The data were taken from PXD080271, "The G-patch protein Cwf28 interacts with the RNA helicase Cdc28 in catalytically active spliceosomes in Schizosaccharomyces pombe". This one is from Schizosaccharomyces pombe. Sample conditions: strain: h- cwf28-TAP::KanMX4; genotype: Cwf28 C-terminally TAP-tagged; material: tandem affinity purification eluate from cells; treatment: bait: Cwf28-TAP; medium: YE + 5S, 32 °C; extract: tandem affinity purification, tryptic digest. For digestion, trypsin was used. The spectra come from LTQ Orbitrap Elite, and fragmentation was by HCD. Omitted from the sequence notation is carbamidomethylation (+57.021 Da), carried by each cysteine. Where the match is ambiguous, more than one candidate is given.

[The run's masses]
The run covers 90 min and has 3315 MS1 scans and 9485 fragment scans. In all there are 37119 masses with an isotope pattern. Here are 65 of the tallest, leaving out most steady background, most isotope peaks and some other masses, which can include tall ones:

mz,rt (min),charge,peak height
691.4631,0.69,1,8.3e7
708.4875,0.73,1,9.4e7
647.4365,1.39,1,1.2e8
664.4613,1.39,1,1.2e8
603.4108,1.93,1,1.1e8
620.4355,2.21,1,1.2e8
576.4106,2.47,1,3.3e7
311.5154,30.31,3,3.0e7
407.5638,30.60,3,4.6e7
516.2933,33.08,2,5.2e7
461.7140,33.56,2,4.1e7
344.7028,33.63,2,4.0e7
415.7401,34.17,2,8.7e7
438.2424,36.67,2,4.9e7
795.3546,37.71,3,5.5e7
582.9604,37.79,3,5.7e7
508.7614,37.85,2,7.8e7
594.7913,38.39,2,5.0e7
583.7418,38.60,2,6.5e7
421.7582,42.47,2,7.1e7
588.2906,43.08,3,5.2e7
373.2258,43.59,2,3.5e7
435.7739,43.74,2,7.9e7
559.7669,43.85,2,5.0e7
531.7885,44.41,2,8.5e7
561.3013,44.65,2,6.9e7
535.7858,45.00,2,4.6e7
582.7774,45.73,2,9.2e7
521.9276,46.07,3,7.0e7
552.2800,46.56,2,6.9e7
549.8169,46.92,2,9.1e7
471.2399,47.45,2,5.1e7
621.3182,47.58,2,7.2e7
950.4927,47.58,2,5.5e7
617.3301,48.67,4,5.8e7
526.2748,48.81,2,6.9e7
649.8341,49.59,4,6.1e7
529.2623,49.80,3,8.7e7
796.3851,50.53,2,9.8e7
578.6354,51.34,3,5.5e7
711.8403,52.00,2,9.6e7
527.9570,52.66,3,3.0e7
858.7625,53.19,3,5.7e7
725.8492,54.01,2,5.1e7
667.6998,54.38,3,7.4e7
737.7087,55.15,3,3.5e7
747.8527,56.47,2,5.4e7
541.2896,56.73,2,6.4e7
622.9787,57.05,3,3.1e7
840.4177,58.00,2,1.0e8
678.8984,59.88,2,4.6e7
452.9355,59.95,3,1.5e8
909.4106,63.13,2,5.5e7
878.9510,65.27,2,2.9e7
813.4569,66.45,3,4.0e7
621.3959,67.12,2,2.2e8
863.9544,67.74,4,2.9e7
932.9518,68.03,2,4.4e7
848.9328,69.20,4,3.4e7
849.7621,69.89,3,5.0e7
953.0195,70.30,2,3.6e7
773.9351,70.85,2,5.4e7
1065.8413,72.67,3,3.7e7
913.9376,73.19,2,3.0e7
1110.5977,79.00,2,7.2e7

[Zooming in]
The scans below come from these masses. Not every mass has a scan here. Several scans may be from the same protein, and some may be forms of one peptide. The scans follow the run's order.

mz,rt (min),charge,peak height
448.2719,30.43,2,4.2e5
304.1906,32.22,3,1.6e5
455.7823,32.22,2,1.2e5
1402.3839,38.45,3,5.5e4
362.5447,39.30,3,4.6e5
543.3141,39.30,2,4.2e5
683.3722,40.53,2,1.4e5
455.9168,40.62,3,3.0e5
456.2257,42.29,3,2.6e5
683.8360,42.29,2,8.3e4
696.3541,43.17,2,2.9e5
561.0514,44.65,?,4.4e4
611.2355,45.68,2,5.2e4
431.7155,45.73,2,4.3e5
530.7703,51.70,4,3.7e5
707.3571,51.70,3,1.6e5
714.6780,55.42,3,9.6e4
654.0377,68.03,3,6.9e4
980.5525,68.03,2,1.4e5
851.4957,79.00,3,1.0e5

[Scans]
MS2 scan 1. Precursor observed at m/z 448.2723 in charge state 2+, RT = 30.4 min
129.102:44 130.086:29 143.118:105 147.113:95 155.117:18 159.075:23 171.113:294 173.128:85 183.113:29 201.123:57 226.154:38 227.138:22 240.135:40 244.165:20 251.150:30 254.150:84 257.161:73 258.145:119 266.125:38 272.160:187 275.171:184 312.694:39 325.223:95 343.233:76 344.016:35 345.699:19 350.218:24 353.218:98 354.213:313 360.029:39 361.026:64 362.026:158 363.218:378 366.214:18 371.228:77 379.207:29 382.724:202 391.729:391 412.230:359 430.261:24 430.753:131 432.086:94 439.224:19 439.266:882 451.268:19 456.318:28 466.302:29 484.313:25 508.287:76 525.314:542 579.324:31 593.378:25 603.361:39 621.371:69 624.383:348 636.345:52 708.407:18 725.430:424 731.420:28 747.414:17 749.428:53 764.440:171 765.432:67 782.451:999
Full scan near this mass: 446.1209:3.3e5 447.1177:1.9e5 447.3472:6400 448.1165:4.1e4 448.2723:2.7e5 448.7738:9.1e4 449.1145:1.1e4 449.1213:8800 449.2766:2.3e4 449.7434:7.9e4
Ion assignments: 782.451 (y7), 439.266 (p-H2O++), 525.314 (y4), 725.430 (y6), 391.729 (y7++), 363.218 (y6++), 412.230 (y3), 624.383 (y5), 354.213 (y6-H2O++), 171.113 (b2), 382.724 (y7-H2O++), 272.160 (b3), 275.171 (y2), 764.440 (y7-H2O), 258.145 (y2-NH3), 143.118 (a2), 353.218 (b4-H2O), 147.113 (y1), 173.128 (TV-CO internal), 254.150 (b3-H2O), 371.228 (b4), 343.233 (a4), 508.287 (y4-NH3), 257.161 (y2-H2O), 621.371 (b6), 201.123 (TV internal), 749.428 (b7), 129.102 (y1-H2O), 603.361 (b6-H2O), 312.694 (y5++), 266.125 (HQ internal), 251.150 (IH internal), 183.113 (TV-H2O internal), 466.302 (b5-H2O), 379.207 (IHQ internal), 130.086 (y1-NH3), 731.420 (b7-H2O), 456.318 (a5), 593.378 (a6), 484.313 (b5), 350.218 (VIH internal), 159.075 (GT internal), 244.165 (a3), 451.268 (TVIH internal), 708.407 (y6-NH3), 366.214 (b7-H2O++)
Top candidate: LGTVIHQK
Probability correct: 0.99
Competing matches: none found
Protein: Large ribosomal subunit protein eL8 (rpl8, O13672)

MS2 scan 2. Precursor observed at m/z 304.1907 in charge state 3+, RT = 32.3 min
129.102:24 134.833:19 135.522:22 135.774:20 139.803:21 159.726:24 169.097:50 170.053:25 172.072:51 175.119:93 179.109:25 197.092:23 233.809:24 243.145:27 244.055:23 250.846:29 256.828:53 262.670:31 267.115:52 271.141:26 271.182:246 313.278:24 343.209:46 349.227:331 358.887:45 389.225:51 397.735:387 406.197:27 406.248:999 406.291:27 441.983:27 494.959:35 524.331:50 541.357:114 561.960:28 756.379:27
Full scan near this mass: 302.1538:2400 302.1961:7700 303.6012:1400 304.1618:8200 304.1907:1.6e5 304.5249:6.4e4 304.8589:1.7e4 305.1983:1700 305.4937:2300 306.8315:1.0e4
Ion assignments: 406.248 (y7++), 397.735 (y7-NH3++), 349.227 (y6++), 271.182 (y4++), 541.357 (y4), 175.119 (y1), 172.072 (NG internal), 524.331 (y4-NH3), 262.670 (y4-NH3++), 243.145 (a3), 271.141 (b3), 197.092 (b2-NH3)
Top candidate: VNGVPIRR
Probability correct: 0.99
Competing matches: none found
Protein: Large ribosomal subunit protein eL6 (rpl6, P79071)

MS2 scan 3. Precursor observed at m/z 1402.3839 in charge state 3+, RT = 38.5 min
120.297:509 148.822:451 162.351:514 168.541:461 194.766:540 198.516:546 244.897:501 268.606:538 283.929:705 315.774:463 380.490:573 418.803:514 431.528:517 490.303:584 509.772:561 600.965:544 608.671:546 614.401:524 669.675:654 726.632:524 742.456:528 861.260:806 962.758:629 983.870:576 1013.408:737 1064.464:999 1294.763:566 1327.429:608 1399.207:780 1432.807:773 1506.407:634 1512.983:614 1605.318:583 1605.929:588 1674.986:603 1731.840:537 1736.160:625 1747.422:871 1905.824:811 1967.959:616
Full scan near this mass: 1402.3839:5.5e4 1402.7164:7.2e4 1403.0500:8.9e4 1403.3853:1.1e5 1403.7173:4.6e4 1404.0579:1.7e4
Ion assignments: no assignments
Top candidate: not identified

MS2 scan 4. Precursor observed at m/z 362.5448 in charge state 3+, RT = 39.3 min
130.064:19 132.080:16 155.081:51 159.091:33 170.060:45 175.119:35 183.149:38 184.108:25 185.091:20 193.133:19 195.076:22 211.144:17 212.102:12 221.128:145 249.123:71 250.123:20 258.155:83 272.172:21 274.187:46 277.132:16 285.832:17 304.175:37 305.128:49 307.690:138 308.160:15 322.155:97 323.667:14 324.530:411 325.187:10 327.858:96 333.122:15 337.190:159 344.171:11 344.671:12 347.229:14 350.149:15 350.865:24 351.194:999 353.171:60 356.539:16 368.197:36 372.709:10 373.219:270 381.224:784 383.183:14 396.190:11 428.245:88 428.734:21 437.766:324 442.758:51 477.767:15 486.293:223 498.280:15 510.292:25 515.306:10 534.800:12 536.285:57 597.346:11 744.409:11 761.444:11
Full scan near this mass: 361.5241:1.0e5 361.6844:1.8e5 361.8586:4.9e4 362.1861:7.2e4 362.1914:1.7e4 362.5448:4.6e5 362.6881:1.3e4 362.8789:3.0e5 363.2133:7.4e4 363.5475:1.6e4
Ion assignments: 381.224 (y6++), 324.530 (y8+++), 437.766 (y7++), 486.293 (y8++), 307.690 (y5++), 258.155 (y4++), 175.119 (y1), 184.108 (a2), 195.076 (b2-NH3), 272.172 (y2), 356.539 (p-H2O+++), 498.280 (y4-NH3), 308.160 (b3-NH3), 212.102 (b2), 597.346 (y5-NH3), 744.409 (y6-NH3), 761.444 (y6), 325.187 (b3), 515.306 (y4), 372.709 (y6-NH3++)
Top candidate: NPLFVSRPR
Probability correct: 0.99
Competing matches: none found
Protein: Large ribosomal subunit protein eL8 (rpl8, O13672)

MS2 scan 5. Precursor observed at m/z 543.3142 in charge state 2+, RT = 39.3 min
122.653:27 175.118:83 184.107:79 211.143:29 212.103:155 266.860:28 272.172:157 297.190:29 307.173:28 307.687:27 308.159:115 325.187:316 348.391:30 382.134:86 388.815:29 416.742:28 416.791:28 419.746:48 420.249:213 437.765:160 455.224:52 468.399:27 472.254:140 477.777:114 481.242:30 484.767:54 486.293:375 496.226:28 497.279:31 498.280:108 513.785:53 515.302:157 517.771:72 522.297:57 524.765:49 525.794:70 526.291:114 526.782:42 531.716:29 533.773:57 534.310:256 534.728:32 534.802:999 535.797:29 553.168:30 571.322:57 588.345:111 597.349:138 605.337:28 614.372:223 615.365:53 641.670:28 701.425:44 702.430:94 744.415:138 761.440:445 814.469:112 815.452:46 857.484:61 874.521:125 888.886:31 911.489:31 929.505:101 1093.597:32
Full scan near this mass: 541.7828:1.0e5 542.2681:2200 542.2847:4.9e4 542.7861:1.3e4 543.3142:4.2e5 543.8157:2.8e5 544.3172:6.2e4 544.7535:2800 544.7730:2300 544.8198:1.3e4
The same neutral mass as scan 4, at another charge and at about the same time. Recurring here: scan 4's b3, y1, y2, y4, y5++, y6, y7++ and y8++.
Ion assignments: 534.802 (p-NH3++), 761.440 (y6), 486.293 (y8++), 325.187 (b3), 534.310 (p-H2O++), 614.372 (y5), 437.765 (y7++), 515.302 (y4), 272.172 (y2), 212.103 (b2), 472.254 (b4), 744.415 (y6-NH3), 597.349 (y5-NH3), 874.521 (y7), 308.159 (b3-NH3), 477.777 (y8-NH3++), 498.280 (y4-NH3), 175.118 (y1), 184.107 (a2), 571.322 (b5), 455.224 (b4-NH3), 211.143 (PL internal), 297.190 (a3), 307.173 (b3-H2O), 307.687 (y5++)
Top candidate: NPLFVSRPR
Probability correct: 0.99
Competing matches: none found
Protein: Large ribosomal subunit protein eL8 (rpl8, O13672)

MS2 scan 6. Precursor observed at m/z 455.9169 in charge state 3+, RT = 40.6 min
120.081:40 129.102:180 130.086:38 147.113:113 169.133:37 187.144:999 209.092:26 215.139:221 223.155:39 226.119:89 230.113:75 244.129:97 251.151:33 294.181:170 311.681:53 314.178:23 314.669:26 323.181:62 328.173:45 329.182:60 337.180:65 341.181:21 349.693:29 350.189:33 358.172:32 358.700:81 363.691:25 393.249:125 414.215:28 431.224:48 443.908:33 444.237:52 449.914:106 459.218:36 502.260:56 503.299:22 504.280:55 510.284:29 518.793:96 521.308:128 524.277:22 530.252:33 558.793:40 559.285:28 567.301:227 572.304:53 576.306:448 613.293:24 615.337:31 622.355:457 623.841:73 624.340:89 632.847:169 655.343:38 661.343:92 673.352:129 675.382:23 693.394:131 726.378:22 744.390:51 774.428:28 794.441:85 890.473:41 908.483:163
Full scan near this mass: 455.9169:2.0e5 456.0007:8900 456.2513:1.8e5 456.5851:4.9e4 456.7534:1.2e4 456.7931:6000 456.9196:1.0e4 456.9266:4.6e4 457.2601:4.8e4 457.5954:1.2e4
Ion assignments: 187.144 (a2), 622.355 (y5), 576.306 (y10++), 567.301 (y10-H2O++), 215.139 (b2), 129.102 (y1-H2O), 294.181 (y2), 632.847 (y11++), 908.483 (y8), 693.394 (y6), 673.352 (b6), 521.308 (y4), 393.249 (y3), 147.113 (y1), 449.914 (p-H2O+++), 244.129 (DK internal), 518.793 (y9++), 624.340 (y11-NH3++), 794.441 (y7), 230.113 (TQ internal), 623.841 (y11-H2O++), 337.180 (b6++), 329.182 (TQV internal), 504.280 (y4-NH3), 311.681 (y5++), 572.304 (b5), 744.390 (b7), 328.173 (b6-H2O++), 890.473 (y8-H2O), 120.081 (F immonium), 130.086 (y1-NH3), 655.343 (b6-H2O), 459.218 (DKNT internal), 358.172 (DKN internal), 510.284 (y9-NH3++), 414.215 (b8-H2O++), 363.691 (b7-H2O++), 675.382 (y6-H2O), 726.378 (b7-H2O), 503.299 (y4-H2O)
Top candidate: TLDKNTATQVFK
Probability correct: 0.99
Competing matches: none found
Protein: Large ribosomal subunit protein eL8 (rpl8, O13672)

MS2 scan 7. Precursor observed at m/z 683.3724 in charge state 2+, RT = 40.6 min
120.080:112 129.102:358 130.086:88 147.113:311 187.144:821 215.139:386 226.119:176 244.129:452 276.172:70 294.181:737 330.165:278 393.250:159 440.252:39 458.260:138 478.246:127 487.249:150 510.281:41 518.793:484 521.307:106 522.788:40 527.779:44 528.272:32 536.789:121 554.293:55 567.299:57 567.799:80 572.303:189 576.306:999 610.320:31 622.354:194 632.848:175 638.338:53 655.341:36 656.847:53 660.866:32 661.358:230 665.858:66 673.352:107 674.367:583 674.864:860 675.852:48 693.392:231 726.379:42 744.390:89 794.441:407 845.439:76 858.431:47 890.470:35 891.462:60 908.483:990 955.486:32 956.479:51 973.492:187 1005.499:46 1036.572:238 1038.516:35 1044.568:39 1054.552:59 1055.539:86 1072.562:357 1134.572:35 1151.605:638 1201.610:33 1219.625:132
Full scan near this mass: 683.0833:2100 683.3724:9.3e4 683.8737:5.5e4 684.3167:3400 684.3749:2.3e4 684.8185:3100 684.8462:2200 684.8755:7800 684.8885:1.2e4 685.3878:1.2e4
The same neutral mass as scan 6, in a different charge state and at about the same time. Recurring here: scan 6's y4, y5, y6, y7, y8, y9++, y10++ and y11++.
Ion assignments: 576.306 (y10++), 908.483 (y8), 674.864 (p-NH3++), 187.144 (a2), 294.181 (y2), 1151.605 (y10), 674.367 (p-H2O++), 518.793 (y9++), 244.129 (DK internal), 794.441 (y7), 215.139 (b2), 129.102 (y1-H2O), 1072.562 (b10), 147.113 (y1), 330.165 (b3), 1036.572 (y9), 693.392 (y6), 622.354 (y5), 572.303 (b5), 973.492 (b9), 632.848 (y11++), 393.250 (y3), 487.249 (b9++), 458.260 (b4), 1219.625 (b11), 478.246 (b9-H2O++), 536.789 (b10++), 120.080 (F immonium), 673.352 (b6), 521.307 (y4), 744.390 (b7), 130.086 (y1-NH3), 1055.539 (b10-NH3), 567.799 (y10-H2O++ isotope), 845.439 (b8), 276.172 (y2-H2O), 891.462 (y8-NH3), 1054.552 (b10-H2O), 567.299 (y10-H2O++), 554.293 (b5-H2O), 527.779 (b10-H2O++), 726.379 (b7-H2O), 510.281 (y9-NH3++), 440.252 (b4-H2O), 1044.568 (a10), 655.341 (b6-H2O), 890.470 (y8-H2O), 1134.572 (y10-NH3), 1201.610 (b11-H2O), 528.272 (b10-NH3++), 955.486 (b9-H2O), 610.320 (b11++)
Top candidate: TLDKNTATQVFK
Probability correct: 0.99
Competing matches: none found
Protein: Large ribosomal subunit protein eL8 (rpl8, O13672)

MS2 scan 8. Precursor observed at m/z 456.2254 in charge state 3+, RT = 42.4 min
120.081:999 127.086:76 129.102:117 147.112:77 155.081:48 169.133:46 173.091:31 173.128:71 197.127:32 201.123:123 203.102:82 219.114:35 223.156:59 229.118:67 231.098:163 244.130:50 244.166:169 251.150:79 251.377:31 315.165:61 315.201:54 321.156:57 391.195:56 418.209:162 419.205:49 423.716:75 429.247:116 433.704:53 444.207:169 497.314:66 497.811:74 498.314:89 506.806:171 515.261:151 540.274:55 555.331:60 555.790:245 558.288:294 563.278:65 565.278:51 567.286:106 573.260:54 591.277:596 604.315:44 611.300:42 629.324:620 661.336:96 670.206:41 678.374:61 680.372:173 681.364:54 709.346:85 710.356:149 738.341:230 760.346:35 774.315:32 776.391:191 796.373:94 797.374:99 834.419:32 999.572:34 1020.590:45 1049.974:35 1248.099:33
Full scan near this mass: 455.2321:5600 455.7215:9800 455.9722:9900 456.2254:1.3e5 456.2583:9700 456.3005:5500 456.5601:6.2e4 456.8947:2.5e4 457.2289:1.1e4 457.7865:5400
Ion assignments: 120.081 (F immonium), 629.324 (y6), 591.277 (b5), 558.288 (y5), 738.341 (b6), 776.391 (y7), 244.166 (y2), 444.207 (b4), 129.102 (y1-H2O), 429.247 (y4), 147.112 (y1), 563.278 (a5), 315.165 (y6++), 540.274 (y5-H2O), 573.260 (b5-H2O), 315.201 (y3), 244.130 (b2), 219.114 (AF internal)
Top candidate: KDEAFFAENAPK
Probability correct: 0.99
Competing matches: none found
Protein: Large ribosomal subunit protein eL6 (rpl6, P79071)

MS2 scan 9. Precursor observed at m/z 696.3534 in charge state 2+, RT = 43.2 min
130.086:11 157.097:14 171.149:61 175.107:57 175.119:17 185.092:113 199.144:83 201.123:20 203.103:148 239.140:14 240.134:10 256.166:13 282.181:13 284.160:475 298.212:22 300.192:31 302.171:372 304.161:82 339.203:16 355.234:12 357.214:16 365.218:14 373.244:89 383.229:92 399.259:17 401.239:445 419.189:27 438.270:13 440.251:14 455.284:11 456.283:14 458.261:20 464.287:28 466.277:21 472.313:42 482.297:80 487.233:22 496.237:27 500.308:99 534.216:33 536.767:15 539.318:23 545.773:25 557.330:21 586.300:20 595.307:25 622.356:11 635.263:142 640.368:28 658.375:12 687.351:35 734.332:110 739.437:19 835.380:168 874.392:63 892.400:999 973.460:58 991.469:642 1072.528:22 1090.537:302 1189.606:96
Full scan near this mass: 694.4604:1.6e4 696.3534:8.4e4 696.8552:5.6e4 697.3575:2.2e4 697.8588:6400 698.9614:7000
Ion assignments: 892.400 (y8), 991.469 (y9), 284.160 (b3-H2O), 401.239 (b4), 302.171 (b3), 1090.537 (y10), 835.380 (y7), 203.103 (b2), 635.263 (y5), 185.092 (b2-H2O), 734.332 (y6), 500.308 (b5), 1189.606 (y11), 383.229 (b4-H2O), 373.244 (a4), 199.144 (VV internal), 304.161 (y2), 482.297 (b5-H2O), 874.392 (y8-H2O), 171.149 (VV-CO internal), 973.460 (y9-H2O), 175.107 (a2), 472.313 (a5), 687.351 (p-H2O++), 534.216 (y4), 300.192 (TVV internal), 640.368 (b7-H2O), 419.189 (y3), 496.237 (y9++), 545.773 (y10++), 595.307 (y11++), 539.318 (b6-H2O), 487.233 (y9-H2O++), 1072.528 (y10-H2O), 298.212 (VVV internal), 557.330 (b6), 201.123 (TV internal), 586.300 (y11-H2O++), 739.437 (b8-H2O), 175.119 (y1), 399.259 (TVVV internal), 357.214 (VVGT internal), 536.767 (y10-H2O++), 157.097 (VG internal), 282.181 (TVV-H2O internal), 256.166 (VVG internal), 658.375 (b7), 355.234 (VVVG internal)
Top candidate: TTVVVGTVTDDER
Probability correct: 0.99
Competing matches: none found
Protein: Large ribosomal subunit protein eL18A (rpl1801, Q10192)

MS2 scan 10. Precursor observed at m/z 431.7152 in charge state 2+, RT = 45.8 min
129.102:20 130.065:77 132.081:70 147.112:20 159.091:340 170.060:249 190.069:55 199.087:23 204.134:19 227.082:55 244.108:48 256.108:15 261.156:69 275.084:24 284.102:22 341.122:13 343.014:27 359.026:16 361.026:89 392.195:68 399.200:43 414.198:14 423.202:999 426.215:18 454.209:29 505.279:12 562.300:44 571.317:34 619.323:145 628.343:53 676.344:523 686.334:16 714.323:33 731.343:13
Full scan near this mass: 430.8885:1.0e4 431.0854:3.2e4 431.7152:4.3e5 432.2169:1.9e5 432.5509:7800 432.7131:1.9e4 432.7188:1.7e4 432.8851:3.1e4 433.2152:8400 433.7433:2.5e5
Ion assignments: 423.202 (p-NH3++), 676.344 (y8), 159.091 (W immonium), 619.323 (y7), 261.156 (y3), 392.195 (y4), 244.108 (b2), 562.300 (y6), 147.112 (y1), 129.102 (y1-H2O), 204.134 (y2), 505.279 (y5)
Top candidate: WGGGIMGGK
Probability correct: 0.99
Competing matches: none found
Protein: Large ribosomal subunit protein eL8 (rpl8, O13672)

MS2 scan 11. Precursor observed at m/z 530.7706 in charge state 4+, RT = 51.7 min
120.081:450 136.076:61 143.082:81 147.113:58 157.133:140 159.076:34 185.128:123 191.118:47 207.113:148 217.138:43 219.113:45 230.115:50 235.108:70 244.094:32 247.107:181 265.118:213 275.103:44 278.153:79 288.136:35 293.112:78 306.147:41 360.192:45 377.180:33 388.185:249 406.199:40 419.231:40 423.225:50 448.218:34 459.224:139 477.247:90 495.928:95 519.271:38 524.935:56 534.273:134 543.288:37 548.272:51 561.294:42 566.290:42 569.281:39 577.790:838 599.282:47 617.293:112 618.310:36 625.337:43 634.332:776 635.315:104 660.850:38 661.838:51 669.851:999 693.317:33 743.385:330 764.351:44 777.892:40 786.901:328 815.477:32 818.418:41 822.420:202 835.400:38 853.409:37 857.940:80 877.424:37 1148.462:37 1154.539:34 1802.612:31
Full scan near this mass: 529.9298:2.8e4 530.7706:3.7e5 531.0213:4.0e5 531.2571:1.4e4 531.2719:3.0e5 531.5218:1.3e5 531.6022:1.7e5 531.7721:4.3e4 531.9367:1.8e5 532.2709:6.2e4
Ion assignments: 669.851 (y12++), 577.790 (y10++), 634.332 (y11++), 120.081 (F immonium), 743.385 (y13++), 786.901 (y14++), 388.185 (b3-H2O), 265.118 (a2), 822.420 (y15++), 207.113 (SF-CO internal), 157.133 (LA-CO internal), 459.224 (b4-H2O), 534.273 (y9++), 185.128 (LA internal), 617.293 (b6-H2O), 495.928 (y13+++), 477.247 (y8++), 143.082 (AA internal), 857.940 (y16++), 278.153 (y2), 293.112 (b2), 235.108 (SF internal), 136.076 (Y immonium), 147.113 (y1), 524.935 (y14+++), 548.272 (b5), 423.225 (y11+++), 230.115 (AAS internal), 191.118 (FA-CO internal), 219.113 (FA internal), 275.103 (b2-H2O), 764.351 (b7-H2O), 306.147 (ASF internal), 406.199 (b3), 777.892 (y14-H2O++), 419.231 (YLAA internal), 569.281 (y10-NH3++), 660.850 (y12-H2O++), 835.400 (b8-H2O), 853.409 (b8), 288.136 (ASF-H2O internal), 159.076 (AS internal), 377.180 (AASF internal)
Top candidate: EYLAASFALSNGDRPHLMK
Probability correct: 0.99
Competing matches: none found
Protein: Large ribosomal subunit protein eL6 (rpl6, P79071)

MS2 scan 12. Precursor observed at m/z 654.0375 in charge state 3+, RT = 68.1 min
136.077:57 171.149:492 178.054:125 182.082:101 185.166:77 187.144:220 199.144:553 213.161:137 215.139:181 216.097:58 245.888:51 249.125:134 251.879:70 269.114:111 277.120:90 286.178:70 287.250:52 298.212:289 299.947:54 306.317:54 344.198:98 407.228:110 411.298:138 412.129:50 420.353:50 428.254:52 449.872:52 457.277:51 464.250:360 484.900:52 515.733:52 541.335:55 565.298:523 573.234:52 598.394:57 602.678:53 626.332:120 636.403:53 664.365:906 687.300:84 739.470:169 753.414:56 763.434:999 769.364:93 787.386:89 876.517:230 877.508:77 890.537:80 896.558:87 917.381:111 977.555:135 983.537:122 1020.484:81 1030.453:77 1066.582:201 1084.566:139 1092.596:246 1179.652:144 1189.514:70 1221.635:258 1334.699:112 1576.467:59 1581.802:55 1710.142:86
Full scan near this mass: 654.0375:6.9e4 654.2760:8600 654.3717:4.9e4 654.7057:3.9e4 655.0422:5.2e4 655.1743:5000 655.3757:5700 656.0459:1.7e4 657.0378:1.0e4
Ion assignments: 763.434 (y7), 664.365 (y6), 199.144 (b2), 565.298 (y5), 171.149 (a2), 464.250 (y4), 298.212 (b3), 1221.635 (y11), 1092.596 (y10), 876.517 (y8), 187.144 (TL-CO internal), 1066.582 (b10-H2O), 215.139 (TL internal), 739.470 (b7), 1179.652 (b11-H2O), 411.298 (b4), 213.161 (VL internal), 983.537 (b9), 407.228 (y3), 185.166 (VL-CO internal), 216.097 (SQ internal), 136.077 (Y immonium)
Top candidate: VVVLSQLEDTLVVTGPYK
Probability correct: 0.99
Competing matches: none found
Protein: Large ribosomal subunit protein eL6 (rpl6, P79071)

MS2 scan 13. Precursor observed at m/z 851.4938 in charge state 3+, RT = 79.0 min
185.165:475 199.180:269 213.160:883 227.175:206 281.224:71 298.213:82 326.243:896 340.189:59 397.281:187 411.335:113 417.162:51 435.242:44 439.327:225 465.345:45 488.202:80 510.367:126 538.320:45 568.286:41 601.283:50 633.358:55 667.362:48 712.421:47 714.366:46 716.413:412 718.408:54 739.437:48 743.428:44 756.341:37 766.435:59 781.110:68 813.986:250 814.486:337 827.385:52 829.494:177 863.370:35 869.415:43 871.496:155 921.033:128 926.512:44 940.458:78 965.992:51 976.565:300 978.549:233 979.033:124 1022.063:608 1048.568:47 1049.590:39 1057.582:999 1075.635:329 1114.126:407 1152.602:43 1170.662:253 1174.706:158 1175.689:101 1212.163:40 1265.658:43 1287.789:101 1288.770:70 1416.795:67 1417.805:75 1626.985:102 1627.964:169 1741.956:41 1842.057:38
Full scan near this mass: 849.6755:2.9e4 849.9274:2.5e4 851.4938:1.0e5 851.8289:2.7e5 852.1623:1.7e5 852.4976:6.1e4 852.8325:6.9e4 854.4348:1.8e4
Ion assignments: 1057.582 (y19++), 326.243 (b3), 213.160 (b2), 1022.063 (y18++), 185.165 (a2), 716.413 (y6), 1114.126 (y20++), 814.486 (y14++ isotope), 1075.635 (y9), 976.565 (y8), 199.180 (LI-CO internal), 1170.662 (y21++), 813.986 (y14++), 978.549 (y17++), 439.327 (b4), 227.175 (LI internal), 397.281 (VLIA internal), 829.494 (y7), 1174.706 (y10), 871.496 (y15++), 921.033 (y16++), 510.367 (b5), 411.335 (a4), 1626.985 (y14), 1287.789 (y11), 298.213 (LIA internal), 340.189 (PIE internal), 417.162 (SDVD internal), 712.421 (b7), 1048.568 (y19-H2O++), 538.320 (y9++), 926.512 (b9), 435.242 (y3)
Top candidate: LVLIASDVDPIELVVFLPALCKK
Probability correct: 0.99
Competing matches: none found
Protein: Large ribosomal subunit protein eL8 (rpl8, O13672)

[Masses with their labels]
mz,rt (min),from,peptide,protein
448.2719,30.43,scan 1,LGTVIHQK,rpl8
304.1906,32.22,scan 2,VNGVPIRR,rpl6
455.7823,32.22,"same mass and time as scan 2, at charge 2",VNGVPIRR,rpl6
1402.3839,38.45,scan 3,unlabelled,-
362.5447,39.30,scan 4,NPLFVSRPR,rpl8
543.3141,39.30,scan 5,NPLFVSRPR,rpl8
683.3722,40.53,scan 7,TLDKNTATQVFK,rpl8
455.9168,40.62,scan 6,TLDKNTATQVFK,rpl8
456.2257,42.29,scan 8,KDEAFFAENAPK,rpl6
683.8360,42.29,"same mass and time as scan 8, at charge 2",KDEAFFAENAPK,rpl6
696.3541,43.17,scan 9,TTVVVGTVTDDER,rpl1801
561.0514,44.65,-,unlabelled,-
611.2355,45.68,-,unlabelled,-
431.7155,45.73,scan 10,WGGGIMGGK,rpl8
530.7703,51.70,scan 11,EYLAASFALSNGDRPHLMK,rpl6
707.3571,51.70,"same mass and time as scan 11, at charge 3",EYLAASFALSNGDRPHLMK,rpl6
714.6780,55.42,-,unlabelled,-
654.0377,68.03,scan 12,VVVLSQLEDTLVVTGPYK,rpl6
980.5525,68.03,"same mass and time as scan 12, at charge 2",VVVLSQLEDTLVVTGPYK,rpl6
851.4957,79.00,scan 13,LVLIASDVDPIELVVFLPALCKK,rpl8

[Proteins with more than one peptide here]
- Scans 1, 4, 5, 6, 7, 10 and 13: 5 peptides of Large ribosomal subunit protein eL8 (rpl8, O13672). These scans cover residues 24-32, 81-92, 150-172, 186-193 and 233-241 of its 259 residues.
- Scans 2, 8, 11 and 12: 4 peptides of Large ribosomal subunit protein eL6 (rpl6, P79071). These scans cover residues 70-95, 135-146 and 176-194 of its 195 residues.